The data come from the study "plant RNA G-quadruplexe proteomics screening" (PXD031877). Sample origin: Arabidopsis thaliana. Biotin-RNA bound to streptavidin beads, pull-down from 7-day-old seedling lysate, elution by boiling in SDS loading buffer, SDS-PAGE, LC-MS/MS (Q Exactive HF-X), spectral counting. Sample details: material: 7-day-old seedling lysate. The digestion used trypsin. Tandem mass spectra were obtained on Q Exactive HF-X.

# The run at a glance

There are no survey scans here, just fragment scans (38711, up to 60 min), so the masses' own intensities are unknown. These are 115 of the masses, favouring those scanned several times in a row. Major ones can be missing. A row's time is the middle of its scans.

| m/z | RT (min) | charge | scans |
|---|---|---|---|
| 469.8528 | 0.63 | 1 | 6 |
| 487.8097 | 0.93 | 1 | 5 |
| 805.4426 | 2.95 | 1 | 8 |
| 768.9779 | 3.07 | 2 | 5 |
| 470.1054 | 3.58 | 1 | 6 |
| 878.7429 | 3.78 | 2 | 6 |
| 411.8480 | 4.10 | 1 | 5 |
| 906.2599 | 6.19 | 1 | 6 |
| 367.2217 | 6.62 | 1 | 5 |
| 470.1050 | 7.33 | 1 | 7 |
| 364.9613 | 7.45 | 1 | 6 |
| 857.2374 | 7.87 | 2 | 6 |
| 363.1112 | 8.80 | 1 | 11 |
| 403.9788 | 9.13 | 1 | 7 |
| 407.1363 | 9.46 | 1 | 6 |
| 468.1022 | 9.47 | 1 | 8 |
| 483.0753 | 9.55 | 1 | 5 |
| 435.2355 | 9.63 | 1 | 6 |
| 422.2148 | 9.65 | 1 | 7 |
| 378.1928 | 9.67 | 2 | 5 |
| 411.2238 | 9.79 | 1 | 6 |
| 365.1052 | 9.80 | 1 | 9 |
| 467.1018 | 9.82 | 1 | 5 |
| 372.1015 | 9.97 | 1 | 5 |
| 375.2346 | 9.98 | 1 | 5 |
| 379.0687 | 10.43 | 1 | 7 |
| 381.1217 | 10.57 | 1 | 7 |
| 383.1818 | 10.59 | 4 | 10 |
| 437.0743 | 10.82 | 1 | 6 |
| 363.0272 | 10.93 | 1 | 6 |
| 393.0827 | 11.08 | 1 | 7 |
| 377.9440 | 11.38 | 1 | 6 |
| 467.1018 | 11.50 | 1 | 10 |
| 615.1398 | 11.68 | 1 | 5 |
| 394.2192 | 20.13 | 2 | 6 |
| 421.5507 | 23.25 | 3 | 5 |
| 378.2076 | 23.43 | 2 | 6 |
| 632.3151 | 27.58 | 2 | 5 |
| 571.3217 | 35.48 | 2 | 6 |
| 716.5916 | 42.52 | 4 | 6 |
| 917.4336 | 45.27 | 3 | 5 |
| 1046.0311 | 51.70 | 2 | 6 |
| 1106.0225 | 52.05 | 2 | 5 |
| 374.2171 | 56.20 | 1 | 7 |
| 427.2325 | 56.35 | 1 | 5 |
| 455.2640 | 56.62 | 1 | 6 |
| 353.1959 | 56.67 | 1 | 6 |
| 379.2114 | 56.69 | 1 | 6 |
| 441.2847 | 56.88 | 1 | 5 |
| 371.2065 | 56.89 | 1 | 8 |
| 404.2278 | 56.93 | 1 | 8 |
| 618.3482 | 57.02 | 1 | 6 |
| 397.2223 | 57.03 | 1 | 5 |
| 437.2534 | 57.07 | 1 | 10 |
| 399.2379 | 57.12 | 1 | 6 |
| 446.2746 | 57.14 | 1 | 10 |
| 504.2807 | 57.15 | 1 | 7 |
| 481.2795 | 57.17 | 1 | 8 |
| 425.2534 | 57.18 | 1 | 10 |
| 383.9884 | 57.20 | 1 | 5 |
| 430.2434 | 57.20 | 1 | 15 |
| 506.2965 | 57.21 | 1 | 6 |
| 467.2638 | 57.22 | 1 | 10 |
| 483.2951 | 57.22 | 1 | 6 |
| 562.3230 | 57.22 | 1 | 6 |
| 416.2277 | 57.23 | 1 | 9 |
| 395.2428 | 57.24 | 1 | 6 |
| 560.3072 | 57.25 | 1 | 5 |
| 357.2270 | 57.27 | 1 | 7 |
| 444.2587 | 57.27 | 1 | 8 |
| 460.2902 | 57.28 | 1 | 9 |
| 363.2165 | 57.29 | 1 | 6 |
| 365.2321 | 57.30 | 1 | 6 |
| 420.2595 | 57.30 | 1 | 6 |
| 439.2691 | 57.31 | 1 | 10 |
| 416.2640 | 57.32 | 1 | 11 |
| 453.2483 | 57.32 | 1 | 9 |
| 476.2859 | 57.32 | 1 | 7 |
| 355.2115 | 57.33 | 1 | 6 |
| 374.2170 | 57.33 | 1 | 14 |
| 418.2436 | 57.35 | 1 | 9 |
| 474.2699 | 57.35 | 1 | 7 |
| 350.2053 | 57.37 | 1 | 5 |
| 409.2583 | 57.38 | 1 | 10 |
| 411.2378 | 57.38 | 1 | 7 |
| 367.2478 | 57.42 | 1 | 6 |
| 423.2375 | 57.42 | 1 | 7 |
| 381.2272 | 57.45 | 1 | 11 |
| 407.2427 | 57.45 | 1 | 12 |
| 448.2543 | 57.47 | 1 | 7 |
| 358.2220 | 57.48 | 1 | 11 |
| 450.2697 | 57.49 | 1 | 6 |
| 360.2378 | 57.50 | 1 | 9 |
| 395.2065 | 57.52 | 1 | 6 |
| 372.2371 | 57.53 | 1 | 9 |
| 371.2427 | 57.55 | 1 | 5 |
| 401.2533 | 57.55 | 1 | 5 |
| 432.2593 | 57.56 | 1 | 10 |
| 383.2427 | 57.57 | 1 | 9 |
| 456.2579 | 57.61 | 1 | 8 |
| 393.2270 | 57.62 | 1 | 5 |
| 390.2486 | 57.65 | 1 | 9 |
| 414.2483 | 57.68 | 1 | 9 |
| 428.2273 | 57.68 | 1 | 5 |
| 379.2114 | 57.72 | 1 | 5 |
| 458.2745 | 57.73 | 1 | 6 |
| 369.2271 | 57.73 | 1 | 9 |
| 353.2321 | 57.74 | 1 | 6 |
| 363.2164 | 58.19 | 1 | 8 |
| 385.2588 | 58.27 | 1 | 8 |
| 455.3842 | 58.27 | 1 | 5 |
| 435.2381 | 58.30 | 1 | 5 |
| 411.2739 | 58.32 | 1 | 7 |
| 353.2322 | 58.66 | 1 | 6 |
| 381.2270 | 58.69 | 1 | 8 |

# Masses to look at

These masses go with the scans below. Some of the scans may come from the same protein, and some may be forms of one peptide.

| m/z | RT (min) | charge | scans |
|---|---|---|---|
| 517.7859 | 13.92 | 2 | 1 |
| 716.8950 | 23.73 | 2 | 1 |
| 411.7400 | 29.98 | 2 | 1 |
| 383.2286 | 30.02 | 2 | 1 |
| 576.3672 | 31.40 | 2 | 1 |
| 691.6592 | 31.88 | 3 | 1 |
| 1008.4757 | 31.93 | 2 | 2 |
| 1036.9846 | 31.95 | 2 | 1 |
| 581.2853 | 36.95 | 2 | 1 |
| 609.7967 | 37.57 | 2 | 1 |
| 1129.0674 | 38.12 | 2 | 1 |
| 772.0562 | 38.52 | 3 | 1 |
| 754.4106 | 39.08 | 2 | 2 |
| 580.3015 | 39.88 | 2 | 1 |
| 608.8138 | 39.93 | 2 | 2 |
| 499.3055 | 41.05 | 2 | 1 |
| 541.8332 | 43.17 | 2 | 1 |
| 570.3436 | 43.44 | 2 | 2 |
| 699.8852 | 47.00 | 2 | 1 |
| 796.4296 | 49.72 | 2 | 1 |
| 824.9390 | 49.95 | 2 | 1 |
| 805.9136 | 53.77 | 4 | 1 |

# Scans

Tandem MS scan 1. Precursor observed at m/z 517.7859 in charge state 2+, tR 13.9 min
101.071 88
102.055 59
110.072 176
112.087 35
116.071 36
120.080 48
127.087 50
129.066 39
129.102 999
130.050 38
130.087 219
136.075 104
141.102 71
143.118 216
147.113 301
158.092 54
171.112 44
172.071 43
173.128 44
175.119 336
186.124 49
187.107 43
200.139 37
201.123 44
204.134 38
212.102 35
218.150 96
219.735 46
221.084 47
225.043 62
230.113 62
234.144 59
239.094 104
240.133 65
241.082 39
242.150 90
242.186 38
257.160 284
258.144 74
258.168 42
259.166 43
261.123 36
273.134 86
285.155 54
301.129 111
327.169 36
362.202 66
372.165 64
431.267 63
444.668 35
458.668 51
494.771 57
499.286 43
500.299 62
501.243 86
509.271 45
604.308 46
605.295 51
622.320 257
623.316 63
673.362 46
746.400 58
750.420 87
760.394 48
Candidate sequences:
- GGGIKPYSQK (0.99)
Labelled peaks: 101.071 (Imm-Q), 129.102 (y1-H2O), 130.087 (y1-NH3), 136.075 (Imm-Y), 147.113 (y1), 172.071 (b3), 257.160 (y2-H2O), 258.144 (y2-NH3), 285.155 (b4), 362.202 (y3), 509.271 (p-NH3++), 604.308 (y5-H2O), 605.295 (y5-NH3), 622.320 (y5), 673.362 (b7), 750.420 (y6), 760.394 (b8)

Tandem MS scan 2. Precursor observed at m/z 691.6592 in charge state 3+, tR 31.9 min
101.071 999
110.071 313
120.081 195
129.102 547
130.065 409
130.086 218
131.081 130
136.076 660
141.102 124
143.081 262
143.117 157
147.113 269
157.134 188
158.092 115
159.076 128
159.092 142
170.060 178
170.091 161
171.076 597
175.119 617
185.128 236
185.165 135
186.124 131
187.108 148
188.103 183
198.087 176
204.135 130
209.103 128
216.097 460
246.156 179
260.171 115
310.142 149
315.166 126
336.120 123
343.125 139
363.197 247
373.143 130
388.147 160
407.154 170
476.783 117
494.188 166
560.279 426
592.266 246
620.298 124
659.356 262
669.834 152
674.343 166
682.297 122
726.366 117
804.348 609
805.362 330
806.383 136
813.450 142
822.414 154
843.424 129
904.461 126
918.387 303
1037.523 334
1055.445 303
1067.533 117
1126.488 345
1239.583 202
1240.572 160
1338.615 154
Candidate sequences:
- (+57.02)-ASGDYAIVIAHNPDNDTSR (0.60)
- ASGD(+57.02)YAIVIAHNPDNDTSR (0.10)
The fragments leave the site open.
Labelled peaks for the first candidate: 101.071 (a1), 110.071 (Imm-H), 136.076 (Imm-Y), 157.134 (internal-AI-CO), 158.092 (y1-NH3), 175.119 (y1), 185.128 (internal-AI), 188.103 (a2), 198.087 (b2-H2O), 209.103 (internal-AH), 216.097 (b2), 336.120 (internal-GDY), 363.197 (y3), 388.147 (b4), 407.154 (internal-GDYA), 592.266 (y5), 620.298 (y11++), 669.834 (y12++), 726.366 (y13++), 804.348 (y7), 843.424 (y15++), 918.387 (y8), 1055.445 (y9), 1126.488 (y10), 1239.583 (y11), 1338.615 (y12)

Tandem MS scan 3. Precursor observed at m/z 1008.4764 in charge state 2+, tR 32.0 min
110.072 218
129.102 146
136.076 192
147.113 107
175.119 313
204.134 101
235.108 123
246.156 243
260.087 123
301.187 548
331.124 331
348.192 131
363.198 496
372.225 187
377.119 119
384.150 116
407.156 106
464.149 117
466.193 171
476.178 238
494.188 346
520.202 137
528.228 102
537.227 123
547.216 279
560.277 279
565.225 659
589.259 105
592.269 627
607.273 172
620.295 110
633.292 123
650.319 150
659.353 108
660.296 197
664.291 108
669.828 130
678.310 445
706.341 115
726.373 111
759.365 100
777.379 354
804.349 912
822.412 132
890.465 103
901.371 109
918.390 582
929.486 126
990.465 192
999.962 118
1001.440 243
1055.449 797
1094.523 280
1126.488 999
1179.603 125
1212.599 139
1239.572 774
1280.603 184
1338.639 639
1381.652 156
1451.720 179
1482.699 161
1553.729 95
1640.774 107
Candidate sequences:
- ASGDYAIVIAHNPDNDTSR (0.99)
Labelled peaks: 110.072 (Imm-H), 136.076 (Imm-Y), 175.119 (y1), 235.108 (internal-YA), 260.087 (internal-SGD), 331.124 (b4), 348.192 (internal-YAI), 363.198 (y3), 407.156 (internal-GDYA), 466.193 (a5), 476.178 (b5-H2O), 494.188 (b5), 528.228 (y9++), 537.227 (a6), 547.216 (b6-H2O), 565.225 (b6), 592.269 (y5), 620.295 (y11++), 650.319 (a7), 660.296 (b7-H2O), 669.828 (y12++), 678.310 (b7), 726.373 (y13++), 759.365 (b8-H2O), 777.379 (b8), 804.349 (y7), 890.465 (b9), 901.371 (y8-NH3), 918.390 (y8), 999.962 (p-NH3++), 1055.449 (y9), 1126.488 (y10), 1212.599 (b12), 1239.572 (y11), 1338.639 (y12), 1451.720 (y13)

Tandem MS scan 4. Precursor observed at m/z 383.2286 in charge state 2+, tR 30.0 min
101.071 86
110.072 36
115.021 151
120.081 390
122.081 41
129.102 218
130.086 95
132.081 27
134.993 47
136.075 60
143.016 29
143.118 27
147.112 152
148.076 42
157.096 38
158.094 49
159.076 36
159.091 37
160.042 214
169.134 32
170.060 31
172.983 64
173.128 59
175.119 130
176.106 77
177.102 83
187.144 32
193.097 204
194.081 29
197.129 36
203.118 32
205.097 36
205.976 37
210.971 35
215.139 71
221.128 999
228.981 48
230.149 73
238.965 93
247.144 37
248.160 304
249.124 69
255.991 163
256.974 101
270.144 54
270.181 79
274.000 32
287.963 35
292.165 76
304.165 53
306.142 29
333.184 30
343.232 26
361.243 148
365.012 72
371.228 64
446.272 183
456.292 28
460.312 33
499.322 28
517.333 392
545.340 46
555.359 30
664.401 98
Candidate sequences:
- TFGVLTK (0.99)
Labelled peaks: 120.081 (Imm-F), 129.102 (y1-H2O), 130.086 (y1-NH3), 147.112 (y1), 157.096 (internal-GV), 177.102 (internal-FG-CO), 187.144 (internal-LT-CO), 197.129 (internal-LT-H2O), 205.097 (internal-FG), 215.139 (internal-LT), 221.128 (a2), 230.149 (y2-H2O), 248.160 (y2), 249.124 (b2), 270.181 (internal-GVL), 304.165 (internal-FGV), 306.142 (b3), 343.232 (y3-H2O), 361.243 (y3), 371.228 (internal-GVLT), 460.312 (y4), 499.322 (y5-H2O), 517.333 (y5), 664.401 (y6)

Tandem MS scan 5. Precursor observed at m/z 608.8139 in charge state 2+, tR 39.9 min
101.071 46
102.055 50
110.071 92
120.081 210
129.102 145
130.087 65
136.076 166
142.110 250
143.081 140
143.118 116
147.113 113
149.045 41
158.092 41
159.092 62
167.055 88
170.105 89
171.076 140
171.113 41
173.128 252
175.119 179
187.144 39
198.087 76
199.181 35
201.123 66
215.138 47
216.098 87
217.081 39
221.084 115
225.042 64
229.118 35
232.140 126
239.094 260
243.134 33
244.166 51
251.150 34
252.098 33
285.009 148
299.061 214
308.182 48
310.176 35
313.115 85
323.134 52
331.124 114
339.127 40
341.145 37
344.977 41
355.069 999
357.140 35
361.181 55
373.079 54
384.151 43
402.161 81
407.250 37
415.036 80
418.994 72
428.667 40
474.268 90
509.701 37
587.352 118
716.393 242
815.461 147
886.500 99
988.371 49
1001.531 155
Candidate sequences:
- (+57.02)-GTDAVEILEGR (0.65)
Labelled peaks: 102.055 (Imm-E), 158.092 (y1-NH3), 175.119 (y1), 198.087 (b2-H2O), 216.098 (b2), 232.140 (y2), 313.115 (b3-H2O), 331.124 (b3), 361.181 (y3), 384.151 (b4-H2O), 402.161 (b4), 474.268 (y4), 587.352 (y5), 716.393 (y6), 815.461 (y7), 886.500 (y8), 1001.531 (y9)

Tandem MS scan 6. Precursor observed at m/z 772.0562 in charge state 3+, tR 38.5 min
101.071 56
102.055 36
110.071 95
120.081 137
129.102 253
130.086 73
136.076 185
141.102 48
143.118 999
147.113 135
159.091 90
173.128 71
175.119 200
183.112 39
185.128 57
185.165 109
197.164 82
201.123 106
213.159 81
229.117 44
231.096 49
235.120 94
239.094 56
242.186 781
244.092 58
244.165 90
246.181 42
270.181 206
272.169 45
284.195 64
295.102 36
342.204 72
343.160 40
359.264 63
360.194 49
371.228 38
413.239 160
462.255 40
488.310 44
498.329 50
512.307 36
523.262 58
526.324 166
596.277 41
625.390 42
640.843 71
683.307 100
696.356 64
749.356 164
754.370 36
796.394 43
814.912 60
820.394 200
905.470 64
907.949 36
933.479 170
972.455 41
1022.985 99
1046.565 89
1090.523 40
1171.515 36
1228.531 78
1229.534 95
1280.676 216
Candidate sequences:
- (+57.02)-LVTEADGYQPHLIAPEQGYR (0.70)
Labelled peaks: 101.071 (Imm-Q), 102.055 (Imm-E), 110.071 (Imm-H), 136.076 (Imm-Y), 143.118 (a1), 173.128 (internal-VT-CO), 175.119 (y1), 183.112 (internal-VT-H2O), 185.128 (internal-IA), 201.123 (internal-VT), 231.096 (internal-TE), 235.120 (internal-PH), 242.186 (a2), 244.092 (internal-ADG), 270.181 (b2), 371.228 (b3), 523.262 (y4), 640.843 (y11++), 696.356 (y12-NH3++), 749.356 (y6), 814.912 (y14++), 820.394 (y7), 907.949 (y16++), 933.479 (y8), 972.455 (y17++), 1022.985 (y18++), 1046.565 (y9), 1280.676 (y11)

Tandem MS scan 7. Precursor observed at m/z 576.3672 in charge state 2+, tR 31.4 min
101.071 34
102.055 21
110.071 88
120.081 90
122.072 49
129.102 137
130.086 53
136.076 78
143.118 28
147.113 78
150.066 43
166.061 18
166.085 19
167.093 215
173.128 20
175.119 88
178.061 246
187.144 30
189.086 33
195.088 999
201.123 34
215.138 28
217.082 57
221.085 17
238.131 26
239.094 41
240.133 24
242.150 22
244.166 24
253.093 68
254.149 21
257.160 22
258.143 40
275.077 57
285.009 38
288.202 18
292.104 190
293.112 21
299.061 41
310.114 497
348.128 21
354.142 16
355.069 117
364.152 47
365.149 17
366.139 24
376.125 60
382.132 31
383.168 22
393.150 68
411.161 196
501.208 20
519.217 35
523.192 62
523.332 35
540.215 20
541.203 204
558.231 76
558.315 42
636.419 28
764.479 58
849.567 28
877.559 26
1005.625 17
Candidate sequences: none found

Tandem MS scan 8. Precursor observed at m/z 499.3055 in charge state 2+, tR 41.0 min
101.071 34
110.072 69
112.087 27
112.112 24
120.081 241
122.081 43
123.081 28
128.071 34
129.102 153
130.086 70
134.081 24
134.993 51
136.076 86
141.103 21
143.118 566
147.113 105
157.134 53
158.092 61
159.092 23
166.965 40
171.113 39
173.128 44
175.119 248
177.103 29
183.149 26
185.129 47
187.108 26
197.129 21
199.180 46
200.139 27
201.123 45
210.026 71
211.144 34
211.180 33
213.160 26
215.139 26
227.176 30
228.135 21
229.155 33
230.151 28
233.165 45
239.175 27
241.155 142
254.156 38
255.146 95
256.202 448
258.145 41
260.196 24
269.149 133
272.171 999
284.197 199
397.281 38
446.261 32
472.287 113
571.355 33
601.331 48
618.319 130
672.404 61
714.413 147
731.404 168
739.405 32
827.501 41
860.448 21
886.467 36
Candidate sequences:
- (+57.02)-LLILTDPR (0.45)
- (+57.02)-LLLLTDPR (0.45)
Leucine and isoleucine cannot be told apart here.
Labelled peaks for the first candidate: 112.087 (Imm-R-NH3), 143.118 (a1), 158.092 (y1-NH3), 171.113 (b1), 175.119 (y1), 197.129 (internal-LT-H2O), 199.180 (internal-LI-CO), 215.139 (internal-LT), 227.176 (internal-LI), 255.146 (y2-NH3), 256.202 (a2), 272.171 (y2), 284.197 (b2), 397.281 (b3), 601.331 (y5), 714.413 (y6), 827.501 (y7)

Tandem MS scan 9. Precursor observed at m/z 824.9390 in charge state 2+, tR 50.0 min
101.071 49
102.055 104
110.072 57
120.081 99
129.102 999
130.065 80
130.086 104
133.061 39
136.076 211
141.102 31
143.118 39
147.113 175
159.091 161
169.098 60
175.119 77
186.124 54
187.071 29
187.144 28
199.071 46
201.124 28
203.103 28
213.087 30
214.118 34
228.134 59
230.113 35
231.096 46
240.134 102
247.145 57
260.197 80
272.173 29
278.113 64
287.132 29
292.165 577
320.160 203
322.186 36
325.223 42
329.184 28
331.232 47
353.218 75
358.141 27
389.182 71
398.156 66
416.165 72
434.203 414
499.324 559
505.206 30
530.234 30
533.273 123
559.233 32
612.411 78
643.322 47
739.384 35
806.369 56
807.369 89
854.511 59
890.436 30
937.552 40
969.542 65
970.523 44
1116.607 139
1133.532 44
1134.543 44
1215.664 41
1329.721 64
Candidate sequences:
- (+57.02)-VYNVFDNQLPAALK (0.75)
Labelled peaks: 101.071 (Imm-Q), 120.081 (Imm-F), 129.102 (a1), 130.086 (y1-NH3), 136.076 (Imm-Y), 141.102 (internal-PA-CO), 147.113 (y1), 169.098 (internal-PA), 186.124 (internal-NV-CO), 214.118 (internal-NV), 240.134 (internal-PAA), 247.145 (internal-VF), 260.197 (y2), 278.113 (internal-YN), 292.165 (a2), 320.160 (b2), 331.232 (y3), 353.218 (internal-LPAA), 434.203 (b3), 499.324 (y5), 505.206 (internal-FDNQ), 533.273 (b4), 612.411 (y6), 854.511 (y8), 969.542 (y9), 1116.607 (y10), 1133.532 (b9-NH3), 1134.543 (b9-NH3 isotope), 1215.664 (y11), 1329.721 (y12)

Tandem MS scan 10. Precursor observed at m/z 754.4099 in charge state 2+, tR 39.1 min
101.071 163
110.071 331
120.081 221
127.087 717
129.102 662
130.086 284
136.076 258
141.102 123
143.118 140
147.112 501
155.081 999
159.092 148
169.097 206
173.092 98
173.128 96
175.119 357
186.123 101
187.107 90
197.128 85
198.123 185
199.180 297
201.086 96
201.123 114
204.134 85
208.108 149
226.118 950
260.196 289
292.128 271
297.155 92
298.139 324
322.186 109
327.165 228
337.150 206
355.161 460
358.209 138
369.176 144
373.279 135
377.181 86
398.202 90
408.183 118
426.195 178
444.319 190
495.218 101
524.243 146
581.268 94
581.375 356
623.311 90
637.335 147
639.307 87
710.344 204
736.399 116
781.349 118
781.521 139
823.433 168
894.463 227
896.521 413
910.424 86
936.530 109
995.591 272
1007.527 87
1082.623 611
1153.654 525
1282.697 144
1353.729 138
Candidate sequences:
- GPAEASVDTVHAILK (0.99)
Labelled peaks: 110.071 (Imm-H), 127.087 (a2), 129.102 (y1-H2O), 130.086 (y1-NH3), 141.102 (internal-PA-CO), 147.112 (y1), 155.081 (b2), 169.097 (internal-PA), 173.092 (internal-AE-CO), 173.128 (internal-TV-CO), 187.107 (internal-SV), 198.123 (a3), 201.086 (internal-AE), 201.123 (internal-TV), 208.108 (b3-H2O), 226.118 (b3), 260.196 (y2), 298.139 (internal-PAE), 322.186 (internal-HAI), 327.165 (a4), 337.150 (b4-H2O), 355.161 (b4), 369.176 (internal-PAEA), 373.279 (y3), 398.202 (a5), 408.183 (b5-H2O), 426.195 (b5), 444.319 (y4), 495.218 (b6-H2O), 581.375 (y5), 896.521 (y8), 995.591 (y9), 1082.623 (y10), 1153.654 (y11), 1282.697 (y12), 1353.729 (y13)

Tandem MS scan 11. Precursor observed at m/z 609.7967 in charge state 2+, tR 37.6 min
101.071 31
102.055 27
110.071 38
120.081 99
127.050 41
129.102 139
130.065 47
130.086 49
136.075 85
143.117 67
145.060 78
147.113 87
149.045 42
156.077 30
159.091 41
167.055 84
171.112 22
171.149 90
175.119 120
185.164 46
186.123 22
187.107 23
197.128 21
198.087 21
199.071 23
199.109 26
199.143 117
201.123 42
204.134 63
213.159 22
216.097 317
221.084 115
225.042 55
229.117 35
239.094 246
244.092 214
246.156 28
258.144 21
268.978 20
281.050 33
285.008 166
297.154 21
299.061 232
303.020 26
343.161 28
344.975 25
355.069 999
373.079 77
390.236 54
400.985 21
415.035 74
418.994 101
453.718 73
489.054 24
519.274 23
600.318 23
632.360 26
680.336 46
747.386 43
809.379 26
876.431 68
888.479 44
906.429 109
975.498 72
Candidate sequences:
- (+57.02)-DAVEDLESVGK (0.60)
- D(+57.02)AVEDLESVGK (0.10)
The fragments leave the site open.
Labelled peaks for the first candidate: 102.055 (Imm-E), 129.102 (y1-H2O), 130.086 (y1-NH3), 145.060 (a1), 147.113 (y1), 186.123 (y2-H2O), 187.107 (y2-NH3), 204.134 (y2), 216.097 (a2), 244.092 (b2), 343.161 (b3), 390.236 (y4), 519.274 (y5), 632.360 (y6), 747.386 (y7), 876.431 (y8), 975.498 (y9)

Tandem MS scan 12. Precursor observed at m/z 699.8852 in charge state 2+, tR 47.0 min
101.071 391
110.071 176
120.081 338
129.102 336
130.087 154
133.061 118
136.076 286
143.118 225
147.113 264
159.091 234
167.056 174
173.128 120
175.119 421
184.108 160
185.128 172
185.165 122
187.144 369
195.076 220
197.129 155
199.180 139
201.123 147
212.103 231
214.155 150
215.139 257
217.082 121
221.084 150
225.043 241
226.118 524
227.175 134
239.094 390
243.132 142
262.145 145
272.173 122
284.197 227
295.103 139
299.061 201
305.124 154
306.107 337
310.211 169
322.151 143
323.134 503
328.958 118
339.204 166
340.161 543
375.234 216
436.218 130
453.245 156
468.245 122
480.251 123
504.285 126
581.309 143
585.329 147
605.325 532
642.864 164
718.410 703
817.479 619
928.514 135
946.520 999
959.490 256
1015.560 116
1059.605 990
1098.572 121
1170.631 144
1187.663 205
Candidate sequences:
- NPQLEVITELSR (0.99)
Labelled peaks: 101.071 (Imm-Q), 173.128 (internal-LS-CO), 175.119 (y1), 184.108 (a2), 187.144 (internal-IT-CO), 195.076 (b2-NH3), 197.129 (internal-IT-H2O), 201.123 (internal-LS), 212.103 (b2), 215.139 (internal-IT), 226.118 (internal-PQ), 243.132 (internal-LE), 322.151 (b3-H2O), 323.134 (b3-NH3), 339.204 (internal-PQL), 340.161 (b3), 375.234 (y3), 436.218 (b4-NH3), 453.245 (b4), 468.245 (internal-PQLE), 585.329 (y10-H2O++), 605.325 (y5), 642.864 (y11++), 718.410 (y6), 817.479 (y7), 928.514 (y8-H2O), 946.520 (y8), 1059.605 (y9), 1170.631 (y10-NH3), 1187.663 (y10)

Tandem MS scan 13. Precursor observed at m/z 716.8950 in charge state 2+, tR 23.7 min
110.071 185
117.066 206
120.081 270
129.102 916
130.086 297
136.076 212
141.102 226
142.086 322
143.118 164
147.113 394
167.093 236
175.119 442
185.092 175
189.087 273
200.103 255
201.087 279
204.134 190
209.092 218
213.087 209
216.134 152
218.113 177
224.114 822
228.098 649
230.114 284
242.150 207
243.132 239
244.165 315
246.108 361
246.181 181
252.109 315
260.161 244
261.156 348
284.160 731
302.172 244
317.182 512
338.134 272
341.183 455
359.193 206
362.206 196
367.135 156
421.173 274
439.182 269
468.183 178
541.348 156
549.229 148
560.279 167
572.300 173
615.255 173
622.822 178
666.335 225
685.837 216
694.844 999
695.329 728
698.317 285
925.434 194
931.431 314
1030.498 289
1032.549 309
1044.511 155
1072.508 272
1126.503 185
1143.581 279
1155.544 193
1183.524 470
Candidate sequences:
- STLVGHDTFTKVK (0.65)
Labelled peaks: 110.071 (Imm-H), 120.081 (Imm-F), 129.102 (y1-H2O), 130.086 (y1-NH3), 147.113 (y1), 189.087 (b2), 246.181 (y2), 284.160 (b3-H2O), 302.172 (b3), 1032.549 (y9)

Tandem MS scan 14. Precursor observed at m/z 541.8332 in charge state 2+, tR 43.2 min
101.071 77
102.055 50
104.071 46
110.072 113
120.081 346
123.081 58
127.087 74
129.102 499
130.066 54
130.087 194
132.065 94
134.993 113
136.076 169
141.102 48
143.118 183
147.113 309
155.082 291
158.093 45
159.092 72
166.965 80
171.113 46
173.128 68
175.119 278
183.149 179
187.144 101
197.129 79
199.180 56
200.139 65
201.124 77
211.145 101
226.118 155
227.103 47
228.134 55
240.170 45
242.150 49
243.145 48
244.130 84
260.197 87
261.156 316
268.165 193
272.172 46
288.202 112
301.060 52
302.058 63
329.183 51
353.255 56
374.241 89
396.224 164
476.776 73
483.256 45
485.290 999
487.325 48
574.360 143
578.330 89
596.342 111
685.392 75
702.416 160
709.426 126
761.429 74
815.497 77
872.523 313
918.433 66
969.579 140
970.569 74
Candidate sequences:
- IPGIQSLINK (0.99)
Labelled peaks: 101.071 (Imm-Q), 127.087 (internal-PG-CO), 129.102 (y1-H2O), 130.087 (y1-NH3), 143.118 (internal-GI-CO), 147.113 (y1), 155.082 (internal-PG), 171.113 (internal-GI), 173.128 (internal-SL-CO), 183.149 (a2), 200.139 (internal-IN-CO), 201.124 (internal-SL), 211.145 (b2), 228.134 (internal-IN), 240.170 (a3), 242.150 (internal-IQ), 243.145 (y2-H2O), 244.130 (y2-NH3), 261.156 (y2), 268.165 (b3), 329.183 (internal-IQS), 374.241 (y3), 396.224 (internal-PGIQ), 476.776 (y9-NH3++), 483.256 (internal-PGIQS), 485.290 (y9++), 487.325 (y4), 574.360 (y5), 578.330 (b6-H2O), 596.342 (b6), 685.392 (y6-NH3), 702.416 (y6), 709.426 (b7), 815.497 (y7), 872.523 (y8), 969.579 (y9)

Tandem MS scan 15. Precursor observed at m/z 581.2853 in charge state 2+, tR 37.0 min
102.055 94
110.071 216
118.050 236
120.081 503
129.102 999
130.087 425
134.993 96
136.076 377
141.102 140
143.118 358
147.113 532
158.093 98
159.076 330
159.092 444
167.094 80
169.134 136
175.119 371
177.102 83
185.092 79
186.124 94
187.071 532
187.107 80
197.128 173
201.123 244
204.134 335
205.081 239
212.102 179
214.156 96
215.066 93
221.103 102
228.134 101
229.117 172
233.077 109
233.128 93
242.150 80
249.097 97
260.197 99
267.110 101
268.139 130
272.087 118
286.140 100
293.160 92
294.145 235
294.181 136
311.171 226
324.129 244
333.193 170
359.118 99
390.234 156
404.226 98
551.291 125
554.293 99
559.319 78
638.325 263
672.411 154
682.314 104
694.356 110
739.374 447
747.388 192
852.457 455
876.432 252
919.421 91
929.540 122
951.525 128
Candidate sequences:
- DAVEDLESVGK (0.99)
Labelled peaks: 102.055 (Imm-E), 129.102 (y1-H2O), 130.087 (y1-NH3), 147.113 (y1), 159.076 (a2), 186.124 (y2-H2O), 187.071 (b2), 187.107 (y2-NH3), 204.134 (y2), 286.140 (b3), 390.234 (y4), 747.388 (y7), 876.432 (y8)

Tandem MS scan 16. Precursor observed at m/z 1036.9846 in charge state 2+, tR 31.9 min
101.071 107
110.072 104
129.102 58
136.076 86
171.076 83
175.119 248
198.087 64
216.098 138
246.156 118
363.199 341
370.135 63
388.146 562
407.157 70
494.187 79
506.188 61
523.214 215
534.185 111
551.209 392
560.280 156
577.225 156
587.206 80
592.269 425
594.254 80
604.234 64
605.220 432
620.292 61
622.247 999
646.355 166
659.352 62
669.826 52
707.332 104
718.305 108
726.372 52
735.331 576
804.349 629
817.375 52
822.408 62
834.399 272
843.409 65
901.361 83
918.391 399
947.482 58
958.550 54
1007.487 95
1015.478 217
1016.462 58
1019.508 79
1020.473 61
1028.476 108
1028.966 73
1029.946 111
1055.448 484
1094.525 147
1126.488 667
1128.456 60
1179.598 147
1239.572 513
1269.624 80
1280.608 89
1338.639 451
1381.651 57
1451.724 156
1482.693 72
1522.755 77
Candidate sequences:
- (+57.02)-ASGDYAIVIAHNPDNDTSR (0.30)
- ASGD(+57.02)YAIVIAHNPDNDTSR (0.25)
The fragments leave the site open.
Labelled peaks for the first candidate: 101.071 (a1), 110.072 (Imm-H), 136.076 (Imm-Y), 175.119 (y1), 198.087 (b2-H2O), 216.098 (b2), 363.199 (y3), 370.135 (b4-H2O), 388.146 (b4), 407.157 (internal-GDYA), 523.214 (a5), 551.209 (b5), 592.269 (y5), 594.254 (a6), 604.234 (b6-H2O), 620.292 (y11++), 622.247 (b6), 669.826 (y12++), 707.332 (a7), 726.372 (y13++), 735.331 (b7), 804.349 (y7), 834.399 (b8), 843.409 (y15++), 901.361 (y8-NH3), 918.391 (y8), 947.482 (b9), 1028.476 (p-NH3++), 1055.448 (y9), 1126.488 (y10), 1239.572 (y11), 1269.624 (b12), 1338.639 (y12), 1451.724 (y13), 1522.755 (y14)

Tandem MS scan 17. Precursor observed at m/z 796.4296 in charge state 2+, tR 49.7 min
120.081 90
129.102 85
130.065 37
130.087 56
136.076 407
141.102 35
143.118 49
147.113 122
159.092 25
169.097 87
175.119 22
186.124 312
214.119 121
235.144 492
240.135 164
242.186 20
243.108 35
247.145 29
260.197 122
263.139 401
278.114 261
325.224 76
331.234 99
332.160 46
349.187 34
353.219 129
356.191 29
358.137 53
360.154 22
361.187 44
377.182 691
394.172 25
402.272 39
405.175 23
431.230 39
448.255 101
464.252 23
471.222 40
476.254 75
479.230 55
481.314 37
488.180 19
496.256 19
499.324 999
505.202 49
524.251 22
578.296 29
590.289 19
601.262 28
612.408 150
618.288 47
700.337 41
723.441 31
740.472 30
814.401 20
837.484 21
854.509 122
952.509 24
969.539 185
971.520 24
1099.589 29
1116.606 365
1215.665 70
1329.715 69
Candidate sequences:
- VYNVFDNQLPAALK (0.99)
Labelled peaks: 120.081 (Imm-F), 129.102 (y1-H2O), 130.087 (y1-NH3), 136.076 (Imm-Y), 141.102 (internal-PA-CO), 147.113 (y1), 169.097 (internal-PA), 186.124 (internal-NV-CO), 214.119 (internal-NV), 235.144 (a2), 240.135 (internal-PAA), 242.186 (y2-H2O), 243.108 (internal-NQ), 247.145 (internal-VF), 260.197 (y2), 263.139 (b2), 278.114 (internal-YN), 331.234 (y3), 349.187 (a3), 353.219 (internal-LPAA), 356.191 (internal-NQL), 358.137 (internal-DNQ), 360.154 (b3-NH3), 361.187 (internal-NVF), 377.182 (b3), 402.272 (y4), 448.255 (a4), 471.222 (internal-DNQL), 476.254 (b4), 499.324 (y5), 505.202 (internal-FDNQ), 524.251 (internal-YNVF), 612.408 (y6), 723.441 (y7-NH3), 740.472 (y7), 837.484 (y8-NH3), 854.509 (y8), 952.509 (y9-NH3), 969.539 (y9), 1099.589 (y10-NH3), 1116.606 (y10), 1215.665 (y11), 1329.715 (y12)

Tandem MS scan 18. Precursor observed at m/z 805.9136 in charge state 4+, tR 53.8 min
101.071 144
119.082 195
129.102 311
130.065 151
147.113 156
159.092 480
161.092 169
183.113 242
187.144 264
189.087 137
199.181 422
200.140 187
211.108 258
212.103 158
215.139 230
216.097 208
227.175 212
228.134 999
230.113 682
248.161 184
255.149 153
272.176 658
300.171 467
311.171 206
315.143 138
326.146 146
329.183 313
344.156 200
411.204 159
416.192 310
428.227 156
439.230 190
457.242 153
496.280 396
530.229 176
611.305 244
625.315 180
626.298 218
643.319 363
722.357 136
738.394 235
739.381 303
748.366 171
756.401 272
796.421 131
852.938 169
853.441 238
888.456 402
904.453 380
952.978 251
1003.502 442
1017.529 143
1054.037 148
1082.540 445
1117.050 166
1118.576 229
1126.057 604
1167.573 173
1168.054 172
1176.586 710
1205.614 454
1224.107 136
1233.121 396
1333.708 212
Candidate sequences:
- INTQWLLTSGTTEANAWKSTLVGHDTFTK (0.99)
Labelled peaks: 101.071 (Imm-Q), 129.102 (y1-H2O), 147.113 (y1), 159.092 (Imm-W), 161.092 (internal-TS-CO), 187.144 (internal-LT-CO), 189.087 (internal-TS), 199.181 (internal-LL-CO), 200.140 (a2), 211.108 (b2-NH3), 212.103 (internal-TQ-H2O), 215.139 (internal-LT), 216.097 (internal-NT), 227.175 (internal-LL), 228.134 (b2), 230.113 (internal-TQ), 248.161 (y2), 272.176 (internal-WL-CO), 300.171 (internal-WL), 311.171 (b3-H2O), 315.143 (internal-QW), 326.146 (internal-NTQ-H2O), 329.183 (b3), 344.156 (internal-NTQ), 416.192 (internal-TQW), 428.227 (internal-QWL), 439.230 (b4-H2O), 457.242 (b4), 496.280 (y4), 611.305 (y5), 625.315 (b5-H2O), 626.298 (b5-NH3), 643.319 (b5), 738.394 (b6-H2O), 739.381 (b6-NH3), 748.366 (y6), 756.401 (b6), 852.938 (y15++), 853.441 (y15++ isotope), 888.456 (y16++), 904.453 (y8), 952.978 (y17++), 1003.502 (y18++), 1017.529 (y9), 1054.037 (y19++), 1082.540 (y20++), 1117.050 (y21-H2O++), 1118.576 (y10), 1126.057 (y21++), 1167.573 (y22-H2O++), 1168.054 (y22-NH3++), 1176.586 (y22++), 1205.614 (y11), 1224.107 (y23-H2O++), 1233.121 (y23++), 1333.708 (y12)

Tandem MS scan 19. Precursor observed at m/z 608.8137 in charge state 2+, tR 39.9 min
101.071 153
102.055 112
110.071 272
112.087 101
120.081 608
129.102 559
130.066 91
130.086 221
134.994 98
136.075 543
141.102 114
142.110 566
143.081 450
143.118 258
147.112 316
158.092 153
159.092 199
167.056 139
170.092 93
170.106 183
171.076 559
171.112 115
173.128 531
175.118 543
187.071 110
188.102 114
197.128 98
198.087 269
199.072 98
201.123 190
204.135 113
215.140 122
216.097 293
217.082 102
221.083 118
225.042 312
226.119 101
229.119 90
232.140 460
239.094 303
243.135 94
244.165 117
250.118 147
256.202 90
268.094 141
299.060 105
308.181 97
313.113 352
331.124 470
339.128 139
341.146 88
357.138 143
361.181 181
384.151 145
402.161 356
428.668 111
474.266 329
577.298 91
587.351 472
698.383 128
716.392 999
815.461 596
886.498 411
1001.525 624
Candidate sequences:
- (+57.02)-GTDAVEILEGR (0.75)
Labelled peaks: 102.055 (Imm-E), 112.087 (Imm-R-NH3), 143.118 (internal-AV-CO), 158.092 (y1-NH3), 171.112 (internal-AV), 175.118 (y1), 187.071 (internal-DA), 188.102 (a2), 198.087 (b2-H2O), 199.072 (internal-TD-H2O), 201.123 (internal-VE-CO), 215.140 (internal-EI-CO), 216.097 (b2), 217.082 (internal-TD), 229.119 (internal-VE), 232.140 (y2), 243.135 (internal-EI), 313.113 (b3-H2O), 331.124 (b3), 361.181 (y3), 384.151 (b4-H2O), 402.161 (b4), 474.266 (y4), 587.351 (y5), 698.383 (y6-H2O), 716.392 (y6), 815.461 (y7), 886.498 (y8), 1001.525 (y9)

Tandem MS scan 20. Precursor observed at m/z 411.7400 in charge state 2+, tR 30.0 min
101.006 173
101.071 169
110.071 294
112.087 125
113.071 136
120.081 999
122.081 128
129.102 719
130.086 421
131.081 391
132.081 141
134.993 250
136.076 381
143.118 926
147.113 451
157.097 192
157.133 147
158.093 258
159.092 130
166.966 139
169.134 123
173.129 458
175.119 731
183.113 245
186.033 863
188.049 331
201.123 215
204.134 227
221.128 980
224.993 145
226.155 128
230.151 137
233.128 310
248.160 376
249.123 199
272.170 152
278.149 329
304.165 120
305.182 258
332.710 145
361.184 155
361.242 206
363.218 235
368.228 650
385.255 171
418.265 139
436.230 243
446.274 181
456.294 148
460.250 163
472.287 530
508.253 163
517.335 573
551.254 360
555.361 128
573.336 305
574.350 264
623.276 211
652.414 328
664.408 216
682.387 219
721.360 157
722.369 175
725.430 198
Relative to scan 4, this peptide measures about 57.02 Da heavier. Recurring here: that scan's y1, y2, y3, y5 and y6.
Candidate sequences:
- (+57.02)-TFGVLTK (0.70)
Labelled peaks: 120.081 (Imm-F), 129.102 (y1-H2O), 130.086 (y1-NH3), 131.081 (a1), 147.113 (y1), 230.151 (y2-H2O), 248.160 (y2), 278.149 (a2), 304.165 (internal-FGV), 332.710 (y6++), 361.242 (y3), 517.335 (y5), 664.408 (y6)

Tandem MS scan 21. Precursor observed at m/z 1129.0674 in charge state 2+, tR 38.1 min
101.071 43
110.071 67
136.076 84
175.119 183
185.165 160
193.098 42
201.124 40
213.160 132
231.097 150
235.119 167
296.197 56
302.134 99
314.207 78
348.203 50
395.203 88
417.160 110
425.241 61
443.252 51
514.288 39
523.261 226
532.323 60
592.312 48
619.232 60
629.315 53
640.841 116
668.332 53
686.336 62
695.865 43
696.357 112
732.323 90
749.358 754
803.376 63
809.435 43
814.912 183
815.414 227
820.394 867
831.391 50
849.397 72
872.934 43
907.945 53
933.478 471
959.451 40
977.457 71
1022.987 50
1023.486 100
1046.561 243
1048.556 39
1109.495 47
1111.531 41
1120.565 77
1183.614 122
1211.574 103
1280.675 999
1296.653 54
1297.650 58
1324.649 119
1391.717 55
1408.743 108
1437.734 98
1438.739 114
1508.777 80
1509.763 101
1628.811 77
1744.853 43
Candidate sequences:
- LVTEADGYQPHLIAPEQGYR (0.99)
Labelled peaks: 101.071 (Imm-Q), 110.071 (Imm-H), 136.076 (Imm-Y), 175.119 (y1), 185.165 (a2), 201.124 (internal-VT), 213.160 (b2), 231.097 (internal-TE), 235.119 (internal-PH), 296.197 (b3-H2O), 302.134 (internal-TEA), 314.207 (b3), 348.203 (internal-PHL), 395.203 (y3), 417.160 (internal-TEAD), 425.241 (b4-H2O), 443.252 (b4), 514.288 (b5), 523.261 (y4), 532.323 (internal-PHLIA), 592.312 (y10++), 629.315 (b6), 640.841 (y11++), 668.332 (b7-H2O), 686.336 (b7), 695.865 (y12-H2O++), 696.357 (y12-NH3++), 732.323 (y6-NH3), 749.358 (y6), 814.912 (y14++), 815.414 (y14++ isotope), 820.394 (y7), 831.391 (b8-H2O), 849.397 (b8), 907.945 (y16++), 933.478 (y8), 959.451 (b9-H2O), 977.457 (b9), 1022.987 (y18++), 1023.486 (y18++ isotope), 1046.561 (y9), 1183.614 (y10), 1211.574 (b11), 1280.675 (y11), 1296.653 (a12), 1297.650 (a12 isotope), 1324.649 (b12), 1391.717 (y12-NH3), 1408.743 (y12), 1437.734 (b13), 1438.739 (b13 isotope), 1508.777 (b14), 1628.811 (y14)

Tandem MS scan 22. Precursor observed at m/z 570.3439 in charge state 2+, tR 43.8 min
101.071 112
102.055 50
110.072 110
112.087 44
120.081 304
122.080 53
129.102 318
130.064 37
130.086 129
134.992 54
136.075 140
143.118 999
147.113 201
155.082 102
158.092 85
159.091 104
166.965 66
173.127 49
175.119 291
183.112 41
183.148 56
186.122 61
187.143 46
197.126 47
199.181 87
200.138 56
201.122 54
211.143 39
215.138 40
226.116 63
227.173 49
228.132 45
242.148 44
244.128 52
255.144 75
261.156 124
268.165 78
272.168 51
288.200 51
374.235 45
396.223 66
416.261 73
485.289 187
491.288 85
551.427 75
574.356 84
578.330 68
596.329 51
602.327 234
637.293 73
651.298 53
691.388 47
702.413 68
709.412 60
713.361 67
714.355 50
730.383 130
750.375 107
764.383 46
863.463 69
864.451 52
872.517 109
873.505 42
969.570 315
Against scan 14, this peptide measures about 57.02 Da heavier. Shared peaks include scan 14's y1, y2, y3, y5, y6, y8, y9 and y9++. Shifted by that mass: that scan's b2 to 268.165.
Candidate sequences:
- (+57.02)-IPGIQSLINK (0.85)
Labelled peaks: 101.071 (Imm-Q), 129.102 (y1-H2O), 130.086 (y1-NH3), 143.118 (a1), 147.113 (y1), 244.128 (y2-NH3), 261.156 (y2), 268.165 (b2), 374.235 (y3), 396.223 (internal-PGIQ), 485.289 (y9++), 574.356 (y5), 702.413 (y6), 872.517 (y8), 969.570 (y9)

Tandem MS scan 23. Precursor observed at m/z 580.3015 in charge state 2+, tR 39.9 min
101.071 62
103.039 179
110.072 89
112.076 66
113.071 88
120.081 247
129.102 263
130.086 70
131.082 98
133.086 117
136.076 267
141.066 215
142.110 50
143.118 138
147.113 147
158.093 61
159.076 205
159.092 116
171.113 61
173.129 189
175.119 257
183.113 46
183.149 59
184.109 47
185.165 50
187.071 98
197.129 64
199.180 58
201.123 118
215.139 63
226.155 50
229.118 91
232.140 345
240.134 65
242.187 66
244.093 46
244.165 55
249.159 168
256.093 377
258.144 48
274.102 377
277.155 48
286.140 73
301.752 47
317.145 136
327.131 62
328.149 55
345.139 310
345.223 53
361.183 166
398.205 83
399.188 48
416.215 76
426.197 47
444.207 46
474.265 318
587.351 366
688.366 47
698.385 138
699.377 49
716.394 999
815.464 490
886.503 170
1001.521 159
Candidate sequences:
- GTDAVEILEGR (0.99)
Labelled peaks: 131.082 (a2), 141.066 (b2-H2O), 143.118 (internal-AV-CO), 158.093 (y1-NH3), 159.076 (b2), 171.113 (internal-AV), 175.119 (y1), 187.071 (internal-DA), 201.123 (internal-VE-CO), 229.118 (internal-VE), 232.140 (y2), 256.093 (b3-H2O), 274.102 (b3), 286.140 (internal-DAV), 317.145 (a4), 327.131 (b4-H2O), 345.139 (b4), 361.183 (y3), 416.215 (a5), 426.197 (b5-H2O), 444.207 (b5), 474.265 (y4), 587.351 (y5), 698.385 (y6-H2O), 699.377 (y6-NH3), 716.394 (y6), 815.464 (y7), 886.503 (y8), 1001.521 (y9)

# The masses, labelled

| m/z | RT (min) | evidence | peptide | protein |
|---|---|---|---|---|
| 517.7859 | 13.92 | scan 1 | GGGIKPYSQK | RPL4 |
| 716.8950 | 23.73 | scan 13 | STLVGHDTFTKVK (uncertain) | Streptavidin (P22629) of Streptomyces avidinii, a contaminant, if the peptide is right |
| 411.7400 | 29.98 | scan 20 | (+57.02)-TFGVLTK (uncertain) | DRP1A (or a close relative), if the peptide is right |
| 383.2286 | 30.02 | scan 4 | TFGVLTK | DRP1A (or a close relative) |
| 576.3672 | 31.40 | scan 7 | not assigned | - |
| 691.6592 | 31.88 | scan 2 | (+57.02)-ASGDYAIVIAHNPDNDTSR (uncertain) | RPL8C, if the peptide is right |
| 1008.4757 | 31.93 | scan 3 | ASGDYAIVIAHNPDNDTSR | RPL8C |
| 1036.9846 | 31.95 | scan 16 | (+57.02)-ASGDYAIVIAHNPDNDTSR (only a guess) | RPL8C, if the peptide is right |
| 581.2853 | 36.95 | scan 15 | DAVEDLESVGK | - |
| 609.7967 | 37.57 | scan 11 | (+57.02)-DAVEDLESVGK (uncertain) | - |
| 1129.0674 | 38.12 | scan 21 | LVTEADGYQPHLIAPEQGYR | DRP1A |
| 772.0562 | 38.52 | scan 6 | (+57.02)-LVTEADGYQPHLIAPEQGYR (uncertain) | DRP1A, if the peptide is right |
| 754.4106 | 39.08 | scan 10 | GPAEASVDTVHAILK | DRP1A |
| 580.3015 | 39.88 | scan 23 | GTDAVEILEGR | DRP1A |
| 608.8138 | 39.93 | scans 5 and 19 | (+57.02)-GTDAVEILEGR (uncertain) | DRP1A, if the peptide is right |
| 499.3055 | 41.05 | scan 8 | (+57.02)-LLILTDPR (I or L uncertain) | RPSaA (or a close relative) |
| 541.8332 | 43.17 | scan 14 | IPGIQSLINK | DRP1A |
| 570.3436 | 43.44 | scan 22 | (+57.02)-IPGIQSLINK | DRP1A |
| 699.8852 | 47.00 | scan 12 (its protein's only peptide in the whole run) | NPQLEVITELSR | Large ribosomal subunit protein mL43 (F4J9E4) (rests on one peptide) |
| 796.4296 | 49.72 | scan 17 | VYNVFDNQLPAALK | DRP1A |
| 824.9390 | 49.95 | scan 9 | (+57.02)-VYNVFDNQLPAALK (uncertain) | DRP1A, if the peptide is right |
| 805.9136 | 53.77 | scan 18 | INTQWLLTSGTTEANAWKSTLVGHDTFTK | Streptavidin (P22629) of Streptomyces avidinii, a contaminant |

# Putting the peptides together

- Scans 4, 10, 14, 17, 21, 22 and 23: 6 peptides of Phragmoplastin DRP1A (DRP1A, P42697). These scans cover residues 206-212, 219-229, 299-308, 360-373, 389-408 and 420-434 of its 610 residues. 1 of the peptides could also come from a close relative. Scans 5, 6, 9, 19 and 20 may belong here too.